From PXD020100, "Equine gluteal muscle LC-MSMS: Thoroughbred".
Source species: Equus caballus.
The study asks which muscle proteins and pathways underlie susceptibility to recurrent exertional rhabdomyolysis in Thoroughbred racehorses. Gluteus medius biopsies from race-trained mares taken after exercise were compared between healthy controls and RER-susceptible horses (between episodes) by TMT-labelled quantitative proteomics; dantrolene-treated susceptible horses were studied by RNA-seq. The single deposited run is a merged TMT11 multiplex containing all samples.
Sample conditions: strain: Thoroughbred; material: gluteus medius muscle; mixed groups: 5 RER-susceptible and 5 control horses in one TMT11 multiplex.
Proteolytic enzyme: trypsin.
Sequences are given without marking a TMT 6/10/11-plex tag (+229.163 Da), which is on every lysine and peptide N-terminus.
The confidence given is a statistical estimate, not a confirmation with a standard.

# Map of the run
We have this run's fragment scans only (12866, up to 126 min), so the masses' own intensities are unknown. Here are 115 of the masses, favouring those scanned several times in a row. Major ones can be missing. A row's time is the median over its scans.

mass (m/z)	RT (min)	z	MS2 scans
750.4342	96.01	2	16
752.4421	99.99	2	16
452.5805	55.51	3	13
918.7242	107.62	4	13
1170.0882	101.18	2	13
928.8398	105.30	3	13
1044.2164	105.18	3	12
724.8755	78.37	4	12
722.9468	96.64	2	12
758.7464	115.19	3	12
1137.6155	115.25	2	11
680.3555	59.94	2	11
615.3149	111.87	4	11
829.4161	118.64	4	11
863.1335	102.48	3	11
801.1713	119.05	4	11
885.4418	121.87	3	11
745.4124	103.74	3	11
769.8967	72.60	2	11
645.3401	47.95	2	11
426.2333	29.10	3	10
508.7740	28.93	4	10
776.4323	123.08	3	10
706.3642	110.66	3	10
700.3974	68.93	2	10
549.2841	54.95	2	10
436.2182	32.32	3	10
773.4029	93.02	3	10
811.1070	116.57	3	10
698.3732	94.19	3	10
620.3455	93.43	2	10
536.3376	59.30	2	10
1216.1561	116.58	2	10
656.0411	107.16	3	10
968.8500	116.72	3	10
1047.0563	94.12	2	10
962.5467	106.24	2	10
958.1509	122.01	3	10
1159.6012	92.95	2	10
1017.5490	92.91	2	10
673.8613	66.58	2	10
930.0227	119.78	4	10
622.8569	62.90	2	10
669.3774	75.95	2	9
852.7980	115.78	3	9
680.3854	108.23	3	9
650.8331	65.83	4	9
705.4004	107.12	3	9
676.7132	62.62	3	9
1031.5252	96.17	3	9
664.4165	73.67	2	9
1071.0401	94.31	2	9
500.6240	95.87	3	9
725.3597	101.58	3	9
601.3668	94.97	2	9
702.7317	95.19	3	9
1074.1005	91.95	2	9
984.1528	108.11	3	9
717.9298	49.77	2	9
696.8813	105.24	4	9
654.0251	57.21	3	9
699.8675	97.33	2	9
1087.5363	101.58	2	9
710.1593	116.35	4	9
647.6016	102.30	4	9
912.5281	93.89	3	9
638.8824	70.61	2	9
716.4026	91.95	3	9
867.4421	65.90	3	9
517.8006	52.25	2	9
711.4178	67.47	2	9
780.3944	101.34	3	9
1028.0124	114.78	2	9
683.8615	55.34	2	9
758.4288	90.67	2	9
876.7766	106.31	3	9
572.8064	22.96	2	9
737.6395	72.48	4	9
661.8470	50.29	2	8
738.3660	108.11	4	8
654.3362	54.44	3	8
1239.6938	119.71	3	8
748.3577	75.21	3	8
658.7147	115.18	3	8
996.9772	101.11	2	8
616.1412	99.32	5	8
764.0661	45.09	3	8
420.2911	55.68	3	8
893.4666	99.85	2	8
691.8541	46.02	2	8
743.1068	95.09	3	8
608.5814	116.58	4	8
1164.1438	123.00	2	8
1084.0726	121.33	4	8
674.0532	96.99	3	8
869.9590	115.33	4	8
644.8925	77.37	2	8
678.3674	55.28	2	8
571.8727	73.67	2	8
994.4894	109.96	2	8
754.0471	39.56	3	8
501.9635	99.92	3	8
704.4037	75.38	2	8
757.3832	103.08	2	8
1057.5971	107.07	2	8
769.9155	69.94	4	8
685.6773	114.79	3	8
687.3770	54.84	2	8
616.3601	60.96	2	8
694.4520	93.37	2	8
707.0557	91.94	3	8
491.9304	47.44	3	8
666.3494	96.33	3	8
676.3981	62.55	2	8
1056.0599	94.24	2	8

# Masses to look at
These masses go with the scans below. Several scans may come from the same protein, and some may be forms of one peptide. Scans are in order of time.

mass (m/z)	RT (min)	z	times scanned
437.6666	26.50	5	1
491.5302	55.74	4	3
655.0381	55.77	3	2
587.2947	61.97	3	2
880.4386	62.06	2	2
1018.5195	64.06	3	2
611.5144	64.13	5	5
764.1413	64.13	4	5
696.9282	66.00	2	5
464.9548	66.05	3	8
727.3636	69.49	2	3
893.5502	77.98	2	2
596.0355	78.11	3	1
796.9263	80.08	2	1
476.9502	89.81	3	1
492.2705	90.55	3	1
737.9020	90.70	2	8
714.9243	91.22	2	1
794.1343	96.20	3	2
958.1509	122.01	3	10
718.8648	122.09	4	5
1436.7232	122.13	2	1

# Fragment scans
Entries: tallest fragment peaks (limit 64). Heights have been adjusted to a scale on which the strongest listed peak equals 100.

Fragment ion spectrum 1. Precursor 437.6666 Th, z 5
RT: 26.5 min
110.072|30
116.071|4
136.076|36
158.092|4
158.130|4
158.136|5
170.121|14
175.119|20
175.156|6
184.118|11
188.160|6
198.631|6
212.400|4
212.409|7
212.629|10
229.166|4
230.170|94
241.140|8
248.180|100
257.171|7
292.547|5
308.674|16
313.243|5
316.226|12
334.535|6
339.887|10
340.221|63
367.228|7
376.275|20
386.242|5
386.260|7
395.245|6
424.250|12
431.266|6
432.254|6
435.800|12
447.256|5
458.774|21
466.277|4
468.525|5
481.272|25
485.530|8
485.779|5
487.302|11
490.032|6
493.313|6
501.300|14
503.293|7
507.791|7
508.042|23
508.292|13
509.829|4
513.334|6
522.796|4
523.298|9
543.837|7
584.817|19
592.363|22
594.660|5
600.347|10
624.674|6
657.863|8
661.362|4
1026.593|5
Candidates: {"HGGYKPTDKHK": "99%"}
Peak assignments:
* 376.28 = y1
* 513.33 = y2
* 257.17 = y2²⁺
* 435.80 = y3²⁺
* 493.31 = y4²⁺
* 543.84 = y5²⁺
* 592.36 = y6²⁺
* 395.25 = y6³⁺
* 367.23 = b1
* 184.12 = b1²⁺
* 424.25 = b2
* 212.63 = b2²⁺
* 481.27 = b3
* 241.14 = b3²⁺
* 501.30 = b5²⁺
* 334.54 = b5³⁺
* 600.35 = b7²⁺
* 657.86 = b8²⁺
* 110.07 = imm H
* 136.08 = imm Y
* 230.17 = whole tag

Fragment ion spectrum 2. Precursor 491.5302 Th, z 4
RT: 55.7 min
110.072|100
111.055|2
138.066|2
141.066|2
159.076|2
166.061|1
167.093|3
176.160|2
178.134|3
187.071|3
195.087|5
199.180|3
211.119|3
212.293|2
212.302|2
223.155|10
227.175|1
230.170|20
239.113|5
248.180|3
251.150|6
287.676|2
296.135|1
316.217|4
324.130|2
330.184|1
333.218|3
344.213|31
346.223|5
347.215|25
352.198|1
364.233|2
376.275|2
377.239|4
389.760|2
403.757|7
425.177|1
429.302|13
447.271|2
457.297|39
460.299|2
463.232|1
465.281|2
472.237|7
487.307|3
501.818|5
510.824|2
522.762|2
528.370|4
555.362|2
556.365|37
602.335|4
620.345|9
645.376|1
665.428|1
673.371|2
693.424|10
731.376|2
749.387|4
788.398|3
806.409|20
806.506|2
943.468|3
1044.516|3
Candidates: {"NLVHIITHGEEKD": "99%"}
Peak assignments:
* 620.35 = y3
* 749.39 = y4
* 806.41 = y5
* 943.47 = y6
* 472.24 = y6²⁺
* 1044.52 = y7
* 522.76 = y7²⁺
* 344.21 = b1
* 457.30 = b2
* 556.37 = b3
* 693.42 = b4
* 347.22 = b4²⁺
* 806.51 = b5
* 403.76 = b5²⁺
* 460.30 = b6²⁺
* 510.82 = b7²⁺
* 602.34 = y3-H2O
* 731.38 = y4-H2O
* 788.40 = y5-H2O
* 463.23 = y6-H2O²⁺
* 501.82 = b7-H2O²⁺
* 316.22 = a1
* 429.30 = a2
* 528.37 = a3
* 665.43 = a4
* 159.08 = internal GE-CO
* 167.09 = internal HG-CO
* 187.07 = internal GE
* 195.09 = internal HG
* 199.18 = internal II-CO
* 211.12 = internal TH-CO
* 223.16 = internal HI-CO
* 227.18 = internal II
* 239.11 = internal TH
* 251.15 = internal HI
* 296.14 = internal THG
* 324.13 = internal HGE
* 352.20 = internal ITH
* 364.23 = internal HII
* 425.18 = internal THGE
* 465.28 = internal HIIT
* 487.31 = internal EK
* 673.37 = internal GEEK
* 110.07 = imm H
* 230.17 = whole tag

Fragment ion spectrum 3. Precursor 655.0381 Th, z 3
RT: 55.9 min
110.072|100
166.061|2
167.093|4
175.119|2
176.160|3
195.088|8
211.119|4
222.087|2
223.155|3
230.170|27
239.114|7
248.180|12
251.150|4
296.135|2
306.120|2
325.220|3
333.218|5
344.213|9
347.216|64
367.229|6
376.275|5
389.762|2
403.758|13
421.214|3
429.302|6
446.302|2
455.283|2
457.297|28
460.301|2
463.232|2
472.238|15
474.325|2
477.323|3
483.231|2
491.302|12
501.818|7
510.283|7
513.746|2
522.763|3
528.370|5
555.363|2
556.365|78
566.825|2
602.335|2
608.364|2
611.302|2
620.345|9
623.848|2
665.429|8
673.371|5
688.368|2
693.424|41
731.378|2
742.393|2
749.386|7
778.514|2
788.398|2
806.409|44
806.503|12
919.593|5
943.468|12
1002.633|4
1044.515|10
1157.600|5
Same neutral mass as scan 2, at another charge and at about the same time. Recurring here: scan 2's b6²⁺, y3, y4, y5, y6, y6²⁺, y7 and y7²⁺.
Candidates: {"NLVHIITHGEEKD": "99%"}
Peak assignments:
* 491.30 = y2
* 620.35 = y3
* 749.39 = y4
* 806.41 = y5
* 943.47 = y6
* 472.24 = y6²⁺
* 1044.52 = y7
* 522.76 = y7²⁺
* 1157.60 = y8
* 344.21 = b1
* 457.30 = b2
* 556.37 = b3
* 693.42 = b4
* 347.22 = b4²⁺
* 806.50 = b5
* 403.76 = b5²⁺
* 919.59 = b6
* 460.30 = b6²⁺
* 602.34 = y3-H2O
* 731.38 = y4-H2O
* 788.40 = y5-H2O
* 463.23 = y6-H2O²⁺
* 1002.63 = b7-H2O
* 501.82 = b7-H2O²⁺
* 429.30 = a2
* 528.37 = a3
* 665.43 = a4
* 778.51 = a5
* 167.09 = internal HG-CO
* 195.09 = internal HG
* 211.12 = internal TH-CO
* 223.16 = internal HI-CO
* 239.11 = internal TH
* 251.15 = internal HI
* 296.14 = internal THG
* 673.37 = internal GEEK
* 110.07 = imm H
* 230.17 = whole tag

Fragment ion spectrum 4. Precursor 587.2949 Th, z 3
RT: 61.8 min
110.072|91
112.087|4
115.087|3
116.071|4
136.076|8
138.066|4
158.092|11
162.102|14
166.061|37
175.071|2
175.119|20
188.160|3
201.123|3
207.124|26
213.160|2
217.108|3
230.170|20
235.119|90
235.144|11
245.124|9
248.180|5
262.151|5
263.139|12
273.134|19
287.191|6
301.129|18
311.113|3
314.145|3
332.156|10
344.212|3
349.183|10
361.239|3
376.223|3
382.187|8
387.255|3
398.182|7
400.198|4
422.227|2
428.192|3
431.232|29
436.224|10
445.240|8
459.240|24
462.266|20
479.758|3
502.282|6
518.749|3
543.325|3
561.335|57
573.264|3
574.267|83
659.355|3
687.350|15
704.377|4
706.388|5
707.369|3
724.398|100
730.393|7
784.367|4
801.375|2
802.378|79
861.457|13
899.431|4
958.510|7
Candidates: {"GGDDLDPHYVLSSR": "99%"}
Peak assignments:
* 175.12 = y1
* 262.15 = y2
* 349.18 = y3
* 462.27 = y4
* 561.34 = y5
* 724.40 = y6
* 861.46 = y7
* 431.23 = y7²⁺
* 958.51 = y8
* 479.76 = y8²⁺
* 287.19 = b1
* 344.21 = b2
* 459.24 = b3
* 574.27 = b4
* 687.35 = b5
* 802.38 = b6
* 899.43 = b7
* 518.75 = b8²⁺
* 158.09 = y1-NH3
* 245.12 = y2-NH3
* 332.16 = y3-NH3
* 445.24 = y4-NH3
* 543.33 = y5-H2O
* 706.39 = y6-H2O
* 707.37 = y6-NH3
* 422.23 = y7-H2O²⁺
* 784.37 = b6-H2O
* 659.36 = a5
* 175.07 = internal SS
* 201.12 = internal LS
* 207.12 = internal PH-CO
* 213.16 = internal VL
* 235.12 = internal PH
* 235.14 = internal YV-CO
* 263.14 = internal YV
* 273.13 = internal HY-CO
* 301.13 = internal HY
* 376.22 = internal YVL
* 398.18 = internal PHY
* 400.20 = internal HYV
* 110.07 = imm H
* 112.09 = imm R-NH3
* 136.08 = imm Y
* 230.17 = whole tag

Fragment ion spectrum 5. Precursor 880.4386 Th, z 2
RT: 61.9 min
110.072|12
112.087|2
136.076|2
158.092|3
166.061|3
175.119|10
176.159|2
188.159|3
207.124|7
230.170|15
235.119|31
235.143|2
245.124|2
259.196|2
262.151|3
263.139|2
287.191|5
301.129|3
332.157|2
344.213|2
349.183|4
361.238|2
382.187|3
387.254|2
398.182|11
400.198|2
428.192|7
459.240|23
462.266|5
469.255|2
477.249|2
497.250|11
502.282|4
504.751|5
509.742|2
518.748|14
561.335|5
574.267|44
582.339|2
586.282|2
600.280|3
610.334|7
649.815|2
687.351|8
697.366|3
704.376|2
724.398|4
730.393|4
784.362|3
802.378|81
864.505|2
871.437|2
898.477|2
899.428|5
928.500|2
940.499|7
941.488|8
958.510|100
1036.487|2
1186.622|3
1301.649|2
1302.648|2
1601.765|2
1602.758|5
The same neutral mass as scan 4, at another charge and at about the same time. The peaks in common include that scan's b8²⁺, y1, y2, y3, y4, y5, y6 and y8.
Candidates: {"GGDDLDPHYVLSSR": "99%"}
Peak assignments:
* 175.12 = y1
* 262.15 = y2
* 349.18 = y3
* 462.27 = y4
* 561.34 = y5
* 724.40 = y6
* 958.51 = y8
* 1186.62 = y10
* 1301.65 = y11
* 287.19 = b1
* 344.21 = b2
* 459.24 = b3
* 574.27 = b4
* 687.35 = b5
* 802.38 = b6
* 899.43 = b7
* 1036.49 = b8
* 518.75 = b8²⁺
* 600.28 = b9²⁺
* 649.82 = b10²⁺
* 158.09 = y1-NH3
* 245.12 = y2-NH3
* 332.16 = y3-NH3
* 940.50 = y8-H2O
* 941.49 = y8-NH3
* 784.36 = b6-H2O
* 509.74 = b8-H2O²⁺
* 259.20 = a1
* 871.44 = prec-H2O²⁺
* 207.12 = internal PH-CO
* 235.12 = internal PH
* 235.14 = internal YV-CO
* 263.14 = internal YV
* 301.13 = internal HY
* 398.18 = internal PHY
* 400.20 = internal HYV
* 497.25 = internal PHYV
* 610.33 = internal PHYVL
* 697.37 = internal PHYVLS
* 110.07 = imm H
* 112.09 = imm R-NH3
* 136.08 = imm Y
* 230.17 = whole tag
* 1302.65 = y11 isotope

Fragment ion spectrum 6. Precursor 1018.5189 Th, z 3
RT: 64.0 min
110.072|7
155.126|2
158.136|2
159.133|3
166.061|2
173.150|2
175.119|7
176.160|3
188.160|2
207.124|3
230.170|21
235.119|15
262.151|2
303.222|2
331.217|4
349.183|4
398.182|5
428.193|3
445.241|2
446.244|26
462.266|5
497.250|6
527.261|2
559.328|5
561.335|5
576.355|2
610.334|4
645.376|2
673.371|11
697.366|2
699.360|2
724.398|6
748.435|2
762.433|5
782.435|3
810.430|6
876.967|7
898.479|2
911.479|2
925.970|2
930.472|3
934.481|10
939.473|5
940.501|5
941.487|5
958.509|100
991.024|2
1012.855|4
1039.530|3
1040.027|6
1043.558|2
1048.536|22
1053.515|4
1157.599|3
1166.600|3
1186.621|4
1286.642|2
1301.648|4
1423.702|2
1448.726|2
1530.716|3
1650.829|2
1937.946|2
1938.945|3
Relative to scan 4, this peptide measures about 1293.67 Da heavier. Shared peaks include that scan's y1, y2, y3, y4, y5, y6 and y8.
Candidates: {"TDLNHENLKGGDDLDPHYVLSSR": "99%"}
Peak assignments:
* 175.12 = y1
* 262.15 = y2
* 349.18 = y3
* 462.27 = y4
* 561.34 = y5
* 724.40 = y6
* 958.51 = y8
* 1186.62 = y10
* 1301.65 = y11
* 1530.72 = y14
* 331.22 = b1
* 446.24 = b2
* 559.33 = b3
* 673.37 = b4
* 810.43 = b5
* 939.47 = b6
* 1053.52 = b7
* 527.26 = b7²⁺
* 1166.60 = b8
* 762.43 = b9²⁺
* 876.97 = b12²⁺
* 934.48 = b13²⁺
* 991.02 = b14²⁺
* 1048.54 = b15²⁺
* 445.24 = y4-NH3
* 940.50 = y8-H2O
* 941.49 = y8-NH3
* 782.44 = b10-NH3²⁺
* 925.97 = b13-NH3²⁺
* 1039.53 = b15-H2O²⁺
* 1040.03 = b15-NH3²⁺
* 303.22 = a1
* 645.38 = a4
* 911.48 = a6
* 1012.86 = prec-NH3³⁺
* 207.12 = internal PH-CO
* 235.12 = internal PH
* 398.18 = internal PHY
* 497.25 = internal PHYV
* 610.33 = internal PHYVL
* 697.37 = internal PHYVLS
* 110.07 = imm H
* 230.17 = whole tag

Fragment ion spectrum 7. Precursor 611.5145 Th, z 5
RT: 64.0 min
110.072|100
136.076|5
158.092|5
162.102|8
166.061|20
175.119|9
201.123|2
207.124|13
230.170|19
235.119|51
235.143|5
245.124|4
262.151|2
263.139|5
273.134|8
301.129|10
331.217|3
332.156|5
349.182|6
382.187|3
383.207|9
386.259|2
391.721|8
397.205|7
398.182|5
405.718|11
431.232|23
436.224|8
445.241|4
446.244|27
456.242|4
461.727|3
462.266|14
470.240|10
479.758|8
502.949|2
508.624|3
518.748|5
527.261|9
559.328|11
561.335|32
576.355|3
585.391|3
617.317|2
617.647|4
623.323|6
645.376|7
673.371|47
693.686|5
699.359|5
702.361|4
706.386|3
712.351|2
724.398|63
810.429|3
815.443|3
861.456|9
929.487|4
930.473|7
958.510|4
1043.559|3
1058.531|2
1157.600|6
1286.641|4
Same neutral mass as scan 6, in a different charge state and at about the same time. The peaks in common include that scan's b7²⁺, y1, y2, y3, y4, y5, y6 and y8.
Candidates: {"TDLNHENLKGGDDLDPHYVLSSR": "99%"}
Peak assignments:
* 175.12 = y1
* 262.15 = y2
* 349.18 = y3
* 462.27 = y4
* 561.34 = y5
* 724.40 = y6
* 861.46 = y7
* 431.23 = y7²⁺
* 958.51 = y8
* 479.76 = y8²⁺
* 331.22 = b1
* 446.24 = b2
* 559.33 = b3
* 673.37 = b4
* 810.43 = b5
* 405.72 = b5²⁺
* 470.24 = b6²⁺
* 527.26 = b7²⁺
* 508.62 = b9³⁺
* 623.32 = b13³⁺
* 699.36 = b15³⁺
* 158.09 = y1-NH3
* 245.12 = y2-NH3
* 332.16 = y3-NH3
* 445.24 = y4-NH3
* 706.39 = y6-H2O
* 397.21 = b5-NH3²⁺
* 461.73 = b6-NH3²⁺
* 518.75 = b7-NH3²⁺
* 645.38 = a4
* 201.12 = internal LS
* 207.12 = internal PH-CO
* 235.12 = internal PH
* 235.14 = internal YV-CO
* 263.14 = internal YV
* 273.13 = internal HY-CO
* 301.13 = internal HY
* 398.18 = internal PHY
* 585.39 = internal NLK
* 110.07 = imm H
* 136.08 = imm Y
* 230.17 = whole tag

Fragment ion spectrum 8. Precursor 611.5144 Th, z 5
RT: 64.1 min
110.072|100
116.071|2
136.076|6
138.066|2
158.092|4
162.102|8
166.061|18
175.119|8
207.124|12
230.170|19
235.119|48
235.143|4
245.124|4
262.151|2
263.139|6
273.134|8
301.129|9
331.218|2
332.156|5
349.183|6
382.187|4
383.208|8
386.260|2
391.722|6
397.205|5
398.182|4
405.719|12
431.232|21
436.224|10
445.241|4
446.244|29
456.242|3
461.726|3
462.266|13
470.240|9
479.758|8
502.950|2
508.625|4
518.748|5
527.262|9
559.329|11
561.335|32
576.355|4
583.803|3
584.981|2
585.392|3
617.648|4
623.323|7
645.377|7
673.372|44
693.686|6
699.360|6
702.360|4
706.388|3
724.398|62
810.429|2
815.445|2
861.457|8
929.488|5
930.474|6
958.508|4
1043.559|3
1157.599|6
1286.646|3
Same precursor as scan 7 and at about the same time. The peaks in common include scan 7's y3, y4, y5, y6, y7, y7²⁺, y8 and y8²⁺.
Candidates: {"TDLNHENLKGGDDLDPHYVLSSR": "99%"}
Peak assignments:
* 175.12 = y1
* 262.15 = y2
* 349.18 = y3
* 462.27 = y4
* 561.34 = y5
* 724.40 = y6
* 861.46 = y7
* 431.23 = y7²⁺
* 958.51 = y8
* 479.76 = y8²⁺
* 331.22 = b1
* 446.24 = b2
* 559.33 = b3
* 673.37 = b4
* 810.43 = b5
* 405.72 = b5²⁺
* 470.24 = b6²⁺
* 527.26 = b7²⁺
* 583.80 = b8²⁺
* 508.63 = b9³⁺
* 584.98 = b12³⁺
* 623.32 = b13³⁺
* 699.36 = b15³⁺
* 158.09 = y1-NH3
* 245.12 = y2-NH3
* 332.16 = y3-NH3
* 445.24 = y4-NH3
* 706.39 = y6-H2O
* 397.21 = b5-NH3²⁺
* 461.73 = b6-NH3²⁺
* 518.75 = b7-NH3²⁺
* 645.38 = a4
* 207.12 = internal PH-CO
* 235.12 = internal PH
* 235.14 = internal YV-CO
* 263.14 = internal YV
* 273.13 = internal HY-CO
* 301.13 = internal HY
* 398.18 = internal PHY
* 585.39 = internal NLK
* 110.07 = imm H
* 136.08 = imm Y
* 230.17 = whole tag

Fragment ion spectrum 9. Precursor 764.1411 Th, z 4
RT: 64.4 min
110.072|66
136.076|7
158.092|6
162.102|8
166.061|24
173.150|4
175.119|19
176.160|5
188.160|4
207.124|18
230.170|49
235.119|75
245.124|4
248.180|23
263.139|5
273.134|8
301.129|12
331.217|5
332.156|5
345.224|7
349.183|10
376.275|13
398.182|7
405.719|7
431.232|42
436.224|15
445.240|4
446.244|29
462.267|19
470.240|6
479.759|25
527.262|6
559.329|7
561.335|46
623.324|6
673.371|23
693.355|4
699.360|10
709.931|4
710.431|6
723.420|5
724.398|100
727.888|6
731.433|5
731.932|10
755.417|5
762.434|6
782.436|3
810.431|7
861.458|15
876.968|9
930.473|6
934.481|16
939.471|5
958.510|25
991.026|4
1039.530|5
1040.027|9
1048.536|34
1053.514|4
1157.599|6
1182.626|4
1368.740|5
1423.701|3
The same neutral mass as scan 8, in a different charge state and at about the same time. The peaks in common include scan 8's y3, y4, y5, y6, y7, y7²⁺, y8 and y8²⁺.
Candidates: {"TDLNHENLKGGDDLDPHYVLSSR": "99%"}
Peak assignments:
* 175.12 = y1
* 349.18 = y3
* 462.27 = y4
* 561.34 = y5
* 724.40 = y6
* 861.46 = y7
* 431.23 = y7²⁺
* 958.51 = y8
* 479.76 = y8²⁺
* 331.22 = b1
* 446.24 = b2
* 559.33 = b3
* 673.37 = b4
* 810.43 = b5
* 405.72 = b5²⁺
* 939.47 = b6
* 470.24 = b6²⁺
* 1053.51 = b7
* 527.26 = b7²⁺
* 762.43 = b9²⁺
* 876.97 = b12²⁺
* 934.48 = b13²⁺
* 623.32 = b13³⁺
* 991.03 = b14²⁺
* 1048.54 = b15²⁺
* 699.36 = b15³⁺
* 158.09 = y1-NH3
* 245.12 = y2-NH3
* 332.16 = y3-NH3
* 445.24 = y4-NH3
* 782.44 = b10-NH3²⁺
* 1039.53 = b15-H2O²⁺
* 1040.03 = b15-NH3²⁺
* 207.12 = internal PH-CO
* 235.12 = internal PH
* 263.14 = internal YV
* 273.13 = internal HY-CO
* 301.13 = internal HY
* 398.18 = internal PHY
* 110.07 = imm H
* 136.08 = imm Y
* 230.17 = whole tag

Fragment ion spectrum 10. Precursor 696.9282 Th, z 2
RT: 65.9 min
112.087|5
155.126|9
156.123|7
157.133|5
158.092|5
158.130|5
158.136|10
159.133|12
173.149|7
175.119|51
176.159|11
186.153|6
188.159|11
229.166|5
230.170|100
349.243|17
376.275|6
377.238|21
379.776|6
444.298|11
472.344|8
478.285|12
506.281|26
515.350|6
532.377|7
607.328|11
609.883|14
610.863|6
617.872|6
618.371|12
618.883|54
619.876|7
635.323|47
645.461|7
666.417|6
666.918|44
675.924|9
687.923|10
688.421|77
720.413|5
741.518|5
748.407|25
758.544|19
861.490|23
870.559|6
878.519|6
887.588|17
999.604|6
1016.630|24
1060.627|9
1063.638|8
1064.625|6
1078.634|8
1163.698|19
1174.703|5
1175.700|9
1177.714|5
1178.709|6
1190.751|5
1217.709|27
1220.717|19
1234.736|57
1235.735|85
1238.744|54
Candidates: {"FEEILKR": "99%"}
Peak assignments:
* 175.12 = y1
* 532.38 = y2
* 645.46 = y3
* 758.54 = y4
* 379.78 = y4²⁺
* 887.59 = y5
* 444.30 = y5²⁺
* 1016.63 = y6
* 377.24 = b1
* 506.28 = b2
* 635.32 = b3
* 748.41 = b4
* 861.49 = b5
* 609.88 = b6²⁺
* 158.09 = y1-NH3
* 515.35 = y2-NH3
* 741.52 = y4-NH3
* 870.56 = y5-NH3
* 999.60 = y6-NH3
* 349.24 = a1
* 478.29 = a2
* 607.33 = a3
* 720.41 = a4
* 687.92 = prec-H2O²⁺
* 688.42 = prec-NH3²⁺
* 112.09 = imm R-NH3
* 230.17 = whole tag

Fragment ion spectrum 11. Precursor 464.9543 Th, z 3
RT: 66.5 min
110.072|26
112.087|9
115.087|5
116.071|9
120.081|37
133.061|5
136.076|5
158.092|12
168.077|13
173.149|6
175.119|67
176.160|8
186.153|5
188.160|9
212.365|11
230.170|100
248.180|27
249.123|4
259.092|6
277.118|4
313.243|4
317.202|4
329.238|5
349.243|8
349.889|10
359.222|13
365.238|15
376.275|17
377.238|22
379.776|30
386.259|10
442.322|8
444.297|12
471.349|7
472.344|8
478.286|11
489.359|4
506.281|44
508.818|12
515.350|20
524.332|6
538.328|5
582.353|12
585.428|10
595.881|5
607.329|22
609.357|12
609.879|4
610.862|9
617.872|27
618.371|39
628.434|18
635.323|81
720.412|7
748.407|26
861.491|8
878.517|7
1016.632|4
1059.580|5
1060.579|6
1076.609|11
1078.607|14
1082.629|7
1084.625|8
Same neutral mass as scan 10, at another charge. Recurring here: that scan's b3, b4, b5, b6²⁺, y1, y4²⁺, y5²⁺ and y6.
Candidates: {"FEEILKR": "99%"}
Peak assignments:
* 175.12 = y1
* 379.78 = y4²⁺
* 444.30 = y5²⁺
* 1016.63 = y6
* 508.82 = y6²⁺
* 377.24 = b1
* 506.28 = b2
* 635.32 = b3
* 748.41 = b4
* 861.49 = b5
* 609.88 = b6²⁺
* 158.09 = y1-NH3
* 515.35 = y2-NH3
* 628.43 = y3-NH3
* 349.24 = a1
* 478.29 = a2
* 607.33 = a3
* 720.41 = a4
* 259.09 = internal EE
* 471.35 = internal LK
* 112.09 = imm R-NH3
* 120.08 = imm F
* 230.17 = whole tag

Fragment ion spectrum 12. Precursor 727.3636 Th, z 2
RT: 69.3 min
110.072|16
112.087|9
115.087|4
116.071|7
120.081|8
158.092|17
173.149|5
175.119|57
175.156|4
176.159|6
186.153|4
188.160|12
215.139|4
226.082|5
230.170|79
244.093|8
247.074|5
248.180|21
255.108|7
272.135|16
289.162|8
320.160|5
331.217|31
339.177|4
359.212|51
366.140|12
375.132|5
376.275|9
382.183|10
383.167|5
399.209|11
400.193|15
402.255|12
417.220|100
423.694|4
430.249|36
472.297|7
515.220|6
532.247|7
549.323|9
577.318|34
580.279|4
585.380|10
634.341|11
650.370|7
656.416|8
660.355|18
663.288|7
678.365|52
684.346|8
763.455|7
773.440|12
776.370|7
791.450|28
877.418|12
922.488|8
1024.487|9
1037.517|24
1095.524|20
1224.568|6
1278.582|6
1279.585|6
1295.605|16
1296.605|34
Candidates: {"EAFTIMDQNR": "99%"}
Peak assignments:
* 175.12 = y1
* 289.16 = y2
* 417.22 = y3
* 532.25 = y4
* 663.29 = y5
* 776.37 = y6
* 877.42 = y7
* 1024.49 = y8
* 1095.52 = y9
* 359.21 = b1
* 430.25 = b2
* 577.32 = b3
* 678.37 = b4
* 791.45 = b5
* 922.49 = b6
* 1037.52 = b7
* 158.09 = y1-NH3
* 272.14 = y2-NH3
* 399.21 = y3-H2O
* 400.19 = y3-NH3
* 515.22 = y4-NH3
* 660.36 = b4-H2O
* 773.44 = b5-H2O
* 331.22 = a1
* 402.26 = a2
* 549.32 = a3
* 650.37 = a4
* 763.46 = a5
* 215.14 = internal TI
* 244.09 = internal DQ
* 247.07 = internal MD
* 320.16 = internal AFT
* 375.13 = internal MDQ
* 112.09 = imm R-NH3
* 120.08 = imm F
* 230.17 = whole tag

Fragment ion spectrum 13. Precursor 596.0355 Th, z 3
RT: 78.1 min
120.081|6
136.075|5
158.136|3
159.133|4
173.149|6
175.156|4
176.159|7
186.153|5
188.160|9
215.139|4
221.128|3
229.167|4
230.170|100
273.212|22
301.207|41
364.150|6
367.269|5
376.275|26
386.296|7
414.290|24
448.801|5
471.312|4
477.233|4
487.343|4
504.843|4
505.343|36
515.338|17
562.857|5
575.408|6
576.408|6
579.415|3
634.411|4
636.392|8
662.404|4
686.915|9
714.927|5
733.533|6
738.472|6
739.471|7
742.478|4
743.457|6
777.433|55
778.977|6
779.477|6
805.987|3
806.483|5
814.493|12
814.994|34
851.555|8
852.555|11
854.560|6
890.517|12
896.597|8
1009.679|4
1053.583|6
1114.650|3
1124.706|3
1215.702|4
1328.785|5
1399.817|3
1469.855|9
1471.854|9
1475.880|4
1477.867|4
Candidates: {"ALTFDIYKK": "99%"}
Peak assignments:
* 376.28 = y1
* 733.53 = y2
* 367.27 = y2²⁺
* 896.60 = y3
* 448.80 = y3²⁺
* 1009.68 = y4
* 505.34 = y4²⁺
* 1124.71 = y5
* 562.86 = y5²⁺
* 636.39 = y6²⁺
* 686.92 = y7²⁺
* 743.46 = y8²⁺
* 301.21 = b1
* 414.29 = b2
* 515.34 = b3
* 662.40 = b4
* 777.43 = b5
* 890.52 = b6
* 1053.58 = b7
* 273.21 = a1
* 386.30 = a2
* 487.34 = a3
* 634.41 = a4
* 215.14 = internal LT
* 364.15 = internal TFD
* 477.23 = internal LTFD
* 120.08 = imm F
* 136.08 = imm Y
* 230.17 = whole tag

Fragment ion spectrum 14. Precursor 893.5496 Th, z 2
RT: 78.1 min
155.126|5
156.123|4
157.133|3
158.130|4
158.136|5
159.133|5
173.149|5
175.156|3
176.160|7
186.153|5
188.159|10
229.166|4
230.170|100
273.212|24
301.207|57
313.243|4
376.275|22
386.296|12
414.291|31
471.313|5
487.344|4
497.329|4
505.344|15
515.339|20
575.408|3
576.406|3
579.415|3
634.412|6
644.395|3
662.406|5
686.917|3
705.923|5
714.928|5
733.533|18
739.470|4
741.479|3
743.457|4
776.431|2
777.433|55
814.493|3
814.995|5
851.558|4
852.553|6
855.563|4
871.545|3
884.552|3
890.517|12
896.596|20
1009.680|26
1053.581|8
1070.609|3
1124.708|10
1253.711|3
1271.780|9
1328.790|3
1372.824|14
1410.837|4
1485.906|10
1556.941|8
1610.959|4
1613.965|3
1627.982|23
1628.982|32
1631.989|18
The same neutral mass as scan 13, in a different charge state and at about the same time. The peaks in common include that scan's y1, y2, y3, y4, y4²⁺, y5, y7²⁺ and y8²⁺.
Candidates: {"ALTFDIYKK": "99%"}
Peak assignments:
* 376.28 = y1
* 733.53 = y2
* 896.60 = y3
* 1009.68 = y4
* 505.34 = y4²⁺
* 1124.71 = y5
* 1271.78 = y6
* 1372.82 = y7
* 686.92 = y7²⁺
* 1485.91 = y8
* 743.46 = y8²⁺
* 301.21 = b1
* 414.29 = b2
* 515.34 = b3
* 662.41 = b4
* 777.43 = b5
* 890.52 = b6
* 1053.58 = b7
* 1410.84 = b8
* 705.92 = b8²⁺
* 497.33 = b3-H2O
* 644.40 = b4-H2O
* 273.21 = a1
* 386.30 = a2
* 487.34 = a3
* 634.41 = a4
* 884.55 = prec-H2O²⁺
* 230.17 = whole tag

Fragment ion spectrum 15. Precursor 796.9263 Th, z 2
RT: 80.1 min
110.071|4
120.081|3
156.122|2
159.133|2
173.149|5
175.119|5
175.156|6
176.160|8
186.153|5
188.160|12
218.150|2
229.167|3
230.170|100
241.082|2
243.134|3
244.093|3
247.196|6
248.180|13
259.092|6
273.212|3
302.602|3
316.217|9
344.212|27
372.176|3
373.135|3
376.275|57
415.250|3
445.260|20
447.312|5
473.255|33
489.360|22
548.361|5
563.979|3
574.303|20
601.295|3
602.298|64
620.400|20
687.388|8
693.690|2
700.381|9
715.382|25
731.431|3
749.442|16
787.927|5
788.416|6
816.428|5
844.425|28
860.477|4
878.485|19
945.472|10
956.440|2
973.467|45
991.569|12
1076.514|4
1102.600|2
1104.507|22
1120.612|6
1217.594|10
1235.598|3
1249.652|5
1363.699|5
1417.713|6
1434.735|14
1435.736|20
Candidates: {"NEEIEEMLK": "99%"}
Peak assignments:
* 376.28 = y1
* 489.36 = y2
* 620.40 = y3
* 749.44 = y4
* 878.49 = y5
* 991.57 = y6
* 1120.61 = y7
* 1249.65 = y8
* 344.21 = b1
* 473.26 = b2
* 602.30 = b3
* 715.38 = b4
* 844.43 = b5
* 973.47 = b6
* 1104.51 = b7
* 1217.59 = b8
* 731.43 = y4-H2O
* 860.48 = y5-H2O
* 1102.60 = y7-H2O
* 956.44 = b6-NH3
* 316.22 = a1
* 445.26 = a2
* 574.30 = a3
* 687.39 = a4
* 816.43 = a5
* 945.47 = a6
* 1076.51 = a7
* 787.93 = prec-H2O²⁺
* 788.42 = prec-NH3²⁺
* 241.08 = internal EE-H2O
* 243.13 = internal EI
* 259.09 = internal EE
* 372.18 = internal EEI
* 230.17 = whole tag

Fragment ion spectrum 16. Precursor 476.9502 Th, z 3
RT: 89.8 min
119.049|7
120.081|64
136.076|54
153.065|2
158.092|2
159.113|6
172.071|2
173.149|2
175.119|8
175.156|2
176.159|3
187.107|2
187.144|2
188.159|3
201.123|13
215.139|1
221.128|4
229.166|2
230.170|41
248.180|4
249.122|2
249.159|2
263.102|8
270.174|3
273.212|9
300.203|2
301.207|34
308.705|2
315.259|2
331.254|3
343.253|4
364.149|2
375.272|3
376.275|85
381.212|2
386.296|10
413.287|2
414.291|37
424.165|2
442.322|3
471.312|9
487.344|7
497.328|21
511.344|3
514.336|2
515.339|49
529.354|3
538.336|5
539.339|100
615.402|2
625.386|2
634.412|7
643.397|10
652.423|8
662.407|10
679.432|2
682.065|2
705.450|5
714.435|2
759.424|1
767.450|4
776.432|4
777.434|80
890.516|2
Against scan 14, this peptide measures about 357.26 Da lighter. Shared peaks include that scan's b1, b2, b3, b4, b5, b6 and y1. Shifted by that mass: scan 14's y3 to 539.34 (y2 here), y4 to 652.42 (y3 here), y5 to 767.45 (y4 here).
Candidates: {"ALTFDIYK": "99%"}
Peak assignments:
* 376.28 = y1
* 539.34 = y2
* 270.17 = y2²⁺
* 652.42 = y3
* 767.45 = y4
* 301.21 = b1
* 414.29 = b2
* 515.34 = b3
* 662.41 = b4
* 777.43 = b5
* 890.52 = b6
* 634.41 = y3-H2O
* 497.33 = b3-H2O
* 759.42 = b5-H2O
* 273.21 = a1
* 386.30 = a2
* 487.34 = a3
* 187.14 = internal LT-CO
* 215.14 = internal LT
* 221.13 = internal TF-CO
* 249.12 = internal TF
* 263.10 = internal FD
* 364.15 = internal TFD
* 120.08 = imm F
* 136.08 = imm Y
* 230.17 = whole tag

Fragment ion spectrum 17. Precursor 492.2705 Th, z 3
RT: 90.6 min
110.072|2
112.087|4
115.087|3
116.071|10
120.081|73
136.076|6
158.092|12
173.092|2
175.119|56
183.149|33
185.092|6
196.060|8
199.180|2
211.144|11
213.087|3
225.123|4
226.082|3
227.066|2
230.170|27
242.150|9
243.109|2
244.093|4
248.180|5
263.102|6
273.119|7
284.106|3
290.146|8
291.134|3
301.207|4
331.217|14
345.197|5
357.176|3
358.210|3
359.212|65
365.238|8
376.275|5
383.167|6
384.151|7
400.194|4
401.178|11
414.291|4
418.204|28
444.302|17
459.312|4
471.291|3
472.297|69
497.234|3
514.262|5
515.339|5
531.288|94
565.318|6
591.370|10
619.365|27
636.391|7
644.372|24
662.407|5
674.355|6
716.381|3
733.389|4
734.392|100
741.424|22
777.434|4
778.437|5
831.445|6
Candidates: {"ELFDPIIQDR": "99%"}
Peak assignments:
* 175.12 = y1
* 290.15 = y2
* 418.20 = y3
* 531.29 = y4
* 644.37 = y5
* 741.42 = y6
* 359.21 = b1
* 472.30 = b2
* 619.37 = b3
* 734.39 = b4
* 831.45 = b5
* 158.09 = y1-NH3
* 273.12 = y2-NH3
* 400.19 = y3-H2O
* 401.18 = y3-NH3
* 514.26 = y4-NH3
* 716.38 = b4-H2O
* 331.22 = a1
* 444.30 = a2
* 591.37 = a3
* 183.15 = internal PI-CO
* 185.09 = internal DP-CO
* 211.14 = internal PI
* 213.09 = internal DP
* 242.15 = internal IQ
* 244.09 = internal QD
* 263.10 = internal FD
* 357.18 = internal IQD
* 112.09 = imm R-NH3
* 120.08 = imm F
* 230.17 = whole tag

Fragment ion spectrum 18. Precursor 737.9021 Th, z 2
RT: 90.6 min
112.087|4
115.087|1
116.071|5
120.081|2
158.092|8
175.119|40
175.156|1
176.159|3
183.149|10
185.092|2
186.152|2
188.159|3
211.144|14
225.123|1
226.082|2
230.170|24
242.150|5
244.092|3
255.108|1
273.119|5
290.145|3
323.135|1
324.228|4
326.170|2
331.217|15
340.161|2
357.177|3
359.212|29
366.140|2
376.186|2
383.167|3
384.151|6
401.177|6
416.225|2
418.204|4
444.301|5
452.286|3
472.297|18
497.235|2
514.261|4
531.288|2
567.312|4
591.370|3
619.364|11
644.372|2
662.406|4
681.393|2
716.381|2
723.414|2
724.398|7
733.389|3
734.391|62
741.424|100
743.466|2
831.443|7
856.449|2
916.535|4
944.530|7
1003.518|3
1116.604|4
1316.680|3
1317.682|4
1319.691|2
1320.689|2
Same neutral mass as scan 17, in a different charge state and at about the same time. Recurring here: scan 17's b4, b5, y1, y2, y3, y4, y5 and y6.
Candidates: {"ELFDPIIQDR": "99%"}
Peak assignments:
* 175.12 = y1
* 290.15 = y2
* 418.20 = y3
* 531.29 = y4
* 644.37 = y5
* 741.42 = y6
* 856.45 = y7
* 1003.52 = y8
* 1116.60 = y9
* 359.21 = b1
* 472.30 = b2
* 619.36 = b3
* 734.39 = b4
* 831.44 = b5
* 944.53 = b6
* 158.09 = y1-NH3
* 273.12 = y2-NH3
* 401.18 = y3-NH3
* 514.26 = y4-NH3
* 723.41 = y6-H2O
* 724.40 = y6-NH3
* 716.38 = b4-H2O
* 331.22 = a1
* 444.30 = a2
* 591.37 = a3
* 916.54 = a6
* 183.15 = internal PI-CO
* 211.14 = internal PI
* 242.15 = internal IQ
* 244.09 = internal QD
* 324.23 = internal PII
* 326.17 = internal DPI
* 357.18 = internal IQD
* 376.19 = internal LFD
* 452.29 = internal PIIQ
* 567.31 = internal PIIQD
* 112.09 = imm R-NH3
* 120.08 = imm F
* 230.17 = whole tag

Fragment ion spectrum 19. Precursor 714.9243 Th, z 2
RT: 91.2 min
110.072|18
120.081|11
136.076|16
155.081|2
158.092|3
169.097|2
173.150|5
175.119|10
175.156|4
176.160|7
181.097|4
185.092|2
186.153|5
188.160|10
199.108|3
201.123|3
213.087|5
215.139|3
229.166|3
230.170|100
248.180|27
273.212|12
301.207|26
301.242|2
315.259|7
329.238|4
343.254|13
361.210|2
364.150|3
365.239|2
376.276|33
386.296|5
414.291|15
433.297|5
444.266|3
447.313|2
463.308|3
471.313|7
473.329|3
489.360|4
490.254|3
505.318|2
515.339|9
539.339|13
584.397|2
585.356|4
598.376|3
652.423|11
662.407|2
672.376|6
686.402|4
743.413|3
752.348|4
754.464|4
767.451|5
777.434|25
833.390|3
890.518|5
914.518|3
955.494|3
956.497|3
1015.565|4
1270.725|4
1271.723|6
Same neutral mass as scan 16, at another charge. The peaks in common include scan 16's b3, b4, b5, b6, y1, y2, y3 and y4.
Candidates: {"ALTFDIYK": "99%"}
Peak assignments:
* 376.28 = y1
* 539.34 = y2
* 652.42 = y3
* 767.45 = y4
* 914.52 = y5
* 1015.57 = y6
* 301.21 = b1
* 414.29 = b2
* 515.34 = b3
* 662.41 = b4
* 777.43 = b5
* 890.52 = b6
* 273.21 = a1
* 386.30 = a2
* 364.15 = internal TFD
* 120.08 = imm F
* 136.08 = imm Y
* 230.17 = whole tag

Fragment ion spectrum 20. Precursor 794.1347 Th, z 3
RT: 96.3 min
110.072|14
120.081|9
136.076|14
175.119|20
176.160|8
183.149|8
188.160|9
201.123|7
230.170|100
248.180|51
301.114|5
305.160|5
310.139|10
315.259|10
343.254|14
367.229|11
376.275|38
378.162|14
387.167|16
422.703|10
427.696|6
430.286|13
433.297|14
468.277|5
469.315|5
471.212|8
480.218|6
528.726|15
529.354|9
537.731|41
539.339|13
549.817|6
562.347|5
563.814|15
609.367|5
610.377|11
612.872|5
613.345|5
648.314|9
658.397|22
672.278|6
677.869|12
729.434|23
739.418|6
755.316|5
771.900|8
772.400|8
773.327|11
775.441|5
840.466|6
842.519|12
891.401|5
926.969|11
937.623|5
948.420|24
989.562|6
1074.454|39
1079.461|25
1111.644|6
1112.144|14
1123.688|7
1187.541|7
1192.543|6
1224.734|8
Candidates: {"LSVEALNSLTGEFKGK": "99%"}
Peak assignments:
* 376.28 = y1
* 433.30 = y2
* 937.62 = y4
* 469.32 = y4²⁺
* 1123.69 = y6
* 562.35 = y6²⁺
* 1224.73 = y7
* 612.87 = y7²⁺
* 343.25 = b1
* 430.29 = b2
* 529.35 = b3
* 658.40 = b4
* 729.43 = b5
* 842.52 = b6
* 315.26 = a1
* 120.08 = imm F
* 230.17 = whole tag

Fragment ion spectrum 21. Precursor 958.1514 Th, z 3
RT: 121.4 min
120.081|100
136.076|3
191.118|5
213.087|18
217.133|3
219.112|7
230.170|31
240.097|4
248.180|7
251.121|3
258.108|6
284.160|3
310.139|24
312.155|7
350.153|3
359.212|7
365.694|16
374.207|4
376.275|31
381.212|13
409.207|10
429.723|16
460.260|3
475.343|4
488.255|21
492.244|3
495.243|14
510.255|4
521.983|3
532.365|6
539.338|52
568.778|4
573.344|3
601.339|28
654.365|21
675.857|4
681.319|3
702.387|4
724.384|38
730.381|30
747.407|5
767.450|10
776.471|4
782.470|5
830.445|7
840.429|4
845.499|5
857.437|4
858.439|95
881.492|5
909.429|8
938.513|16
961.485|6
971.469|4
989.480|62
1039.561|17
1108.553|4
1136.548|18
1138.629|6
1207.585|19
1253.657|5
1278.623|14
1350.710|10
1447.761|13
Candidates: {"EEIEQMFAAFPPDVTGNLDYK": "99%"}
Peak assignments:
* 376.28 = y1
* 539.34 = y2
* 654.37 = y3
* 767.45 = y4
* 881.49 = y5
* 938.51 = y6
* 1039.56 = y7
* 1138.63 = y8
* 1253.66 = y9
* 1350.71 = y10
* 675.86 = y10²⁺
* 1447.76 = y11
* 724.38 = y11²⁺
* 359.21 = b1
* 488.26 = b2
* 601.34 = b3
* 730.38 = b4
* 858.44 = b5
* 989.48 = b6
* 1136.55 = b7
* 1207.59 = b8
* 1278.62 = b9
* 840.43 = b5-H2O
* 971.47 = b6-H2O
* 460.26 = a2
* 573.34 = a3
* 702.39 = a4
* 830.45 = a5
* 961.49 = a6
* 1108.55 = a7
* 191.12 = internal FA-CO
* 213.09 = internal PD
* 219.11 = internal FA
* 240.10 = internal EQ-H2O
* 258.11 = internal EQ
* 310.14 = internal PPD
* 312.16 = internal PDV
* 350.15 = internal MFA
* 409.21 = internal PPDV
* 510.26 = internal PPDVT
* 120.08 = imm F
* 136.08 = imm Y
* 230.17 = whole tag

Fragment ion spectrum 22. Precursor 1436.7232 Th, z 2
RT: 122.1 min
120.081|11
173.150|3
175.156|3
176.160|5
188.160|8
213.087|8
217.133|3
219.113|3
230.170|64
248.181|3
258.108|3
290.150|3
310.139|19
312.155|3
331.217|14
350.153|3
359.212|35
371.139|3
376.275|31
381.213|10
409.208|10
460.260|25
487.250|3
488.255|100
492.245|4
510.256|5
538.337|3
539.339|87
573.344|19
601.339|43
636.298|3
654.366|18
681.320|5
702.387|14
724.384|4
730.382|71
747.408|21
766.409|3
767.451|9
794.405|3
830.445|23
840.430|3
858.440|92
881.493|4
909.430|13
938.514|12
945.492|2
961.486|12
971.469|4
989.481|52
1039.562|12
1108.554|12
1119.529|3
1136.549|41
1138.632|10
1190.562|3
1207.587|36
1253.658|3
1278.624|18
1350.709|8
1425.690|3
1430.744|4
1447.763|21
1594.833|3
The same neutral mass as scan 21, in a different charge state. Recurring here: scan 21's y5, y6, y7, y8, y9, y10, y11 and y11²⁺.
Candidates: {"EEIEQMFAAFPPDVTGNLDYK": "99%"}
Peak assignments:
* 376.28 = y1
* 539.34 = y2
* 654.37 = y3
* 767.45 = y4
* 881.49 = y5
* 938.51 = y6
* 1039.56 = y7
* 1138.63 = y8
* 1253.66 = y9
* 1350.71 = y10
* 1447.76 = y11
* 724.38 = y11²⁺
* 1594.83 = y12
* 359.21 = b1
* 488.26 = b2
* 601.34 = b3
* 730.38 = b4
* 858.44 = b5
* 989.48 = b6
* 1136.55 = b7
* 1207.59 = b8
* 1278.62 = b9
* 1425.69 = b10
* 1430.74 = y11-NH3
* 840.43 = b5-H2O
* 971.47 = b6-H2O
* 1119.53 = b7-NH3
* 1190.56 = b8-NH3
* 331.22 = a1
* 460.26 = a2
* 573.34 = a3
* 702.39 = a4
* 830.45 = a5
* 961.49 = a6
* 1108.55 = a7
* 213.09 = internal PD
* 219.11 = internal FA
* 258.11 = internal EQ
* 290.15 = internal FAA
* 310.14 = internal PPD
* 312.16 = internal PDV
* 350.15 = internal MFA
* 409.21 = internal PPDV
* 510.26 = internal PPDVT
* 120.08 = imm F
* 230.17 = whole tag

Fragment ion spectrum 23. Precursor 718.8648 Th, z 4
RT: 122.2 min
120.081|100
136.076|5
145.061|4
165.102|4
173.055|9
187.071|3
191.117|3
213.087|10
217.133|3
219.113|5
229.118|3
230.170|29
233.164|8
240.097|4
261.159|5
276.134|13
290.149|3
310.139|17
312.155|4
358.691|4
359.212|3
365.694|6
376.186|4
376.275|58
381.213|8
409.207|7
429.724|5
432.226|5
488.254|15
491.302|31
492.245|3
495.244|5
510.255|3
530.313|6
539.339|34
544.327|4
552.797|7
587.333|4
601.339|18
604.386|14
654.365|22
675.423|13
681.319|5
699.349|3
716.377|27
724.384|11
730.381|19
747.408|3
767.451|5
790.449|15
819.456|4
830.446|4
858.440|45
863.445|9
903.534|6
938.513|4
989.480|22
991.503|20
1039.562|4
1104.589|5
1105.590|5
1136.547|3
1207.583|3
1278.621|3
Same neutral mass as scan 22, at another charge and at about the same time. Shared peaks include that scan's b9, y1, y2, y3, y4, y6, y7 and y11²⁺.
Candidates: {"EEIEQMFAAFPPDVTGNLDYK": "99%"}
Peak assignments:
* 376.28 = y1
* 539.34 = y2
* 654.37 = y3
* 767.45 = y4
* 938.51 = y6
* 1039.56 = y7
* 724.38 = y11²⁺
* 359.21 = b1
* 488.25 = b2
* 601.34 = b3
* 730.38 = b4
* 858.44 = b5
* 989.48 = b6
* 1136.55 = b7
* 1207.58 = b8
* 1278.62 = b9
* 830.45 = a5
* 191.12 = internal FA-CO
* 213.09 = internal PD
* 219.11 = internal FA
* 229.12 = internal LD
* 290.15 = internal FAA
* 310.14 = internal PPD
* 312.16 = internal PDV
* 409.21 = internal PPDV
* 510.26 = internal PPDVT
* 120.08 = imm F
* 136.08 = imm Y
* 230.17 = whole tag

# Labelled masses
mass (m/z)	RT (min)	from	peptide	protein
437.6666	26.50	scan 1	HGGYKPTDKHK	CKM
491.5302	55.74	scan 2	NLVHIITHGEEKD	MYL2
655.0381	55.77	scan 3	NLVHIITHGEEKD	MYL2
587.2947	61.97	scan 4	GGDDLDPHYVLSSR	CKM
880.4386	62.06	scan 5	GGDDLDPHYVLSSR	CKM
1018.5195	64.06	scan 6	TDLNHENLKGGDDLDPHYVLSSR	CKM
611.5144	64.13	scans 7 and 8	TDLNHENLKGGDDLDPHYVLSSR	CKM
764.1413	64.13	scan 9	TDLNHENLKGGDDLDPHYVLSSR	CKM
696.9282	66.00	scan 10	FEEILKR	CKM
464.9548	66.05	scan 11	FEEILKR	CKM
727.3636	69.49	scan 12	EAFTIMDQNR	MYL2
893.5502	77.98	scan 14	ALTFDIYKK	CKM
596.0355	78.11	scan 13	ALTFDIYKK	CKM
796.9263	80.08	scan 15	NEEIEEMLK	MYL2
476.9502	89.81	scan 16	ALTFDIYK	CKM
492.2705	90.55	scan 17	ELFDPIIQDR	CKM
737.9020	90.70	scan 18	ELFDPIIQDR	CKM
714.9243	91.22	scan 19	ALTFDIYK	CKM
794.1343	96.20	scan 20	LSVEALNSLTGEFKGK	CKM
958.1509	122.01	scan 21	EEIEQMFAAFPPDVTGNLDYK	MYL2
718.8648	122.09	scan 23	EEIEQMFAAFPPDVTGNLDYK	MYL2
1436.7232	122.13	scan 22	EEIEQMFAAFPPDVTGNLDYK	MYL2

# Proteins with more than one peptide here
- Scans 1, 4, 5, 6, 7, 8, 9, 10, 11, 13, 14, 16, 17, 18, 19 and 20: 8 peptides of Creatine kinase M-type (CKM, F7BR99). These scans cover residues 33-41, 87-130, 157-172 and 308-314 of its 381 residues.
- Scans 2, 3, 12, 15, 21, 22 and 23: 4 peptides of Myosin light chain 2 (MYL2, F6TL29). These scans cover residues 12-21, 44-52 and 114-147 of its 147 residues.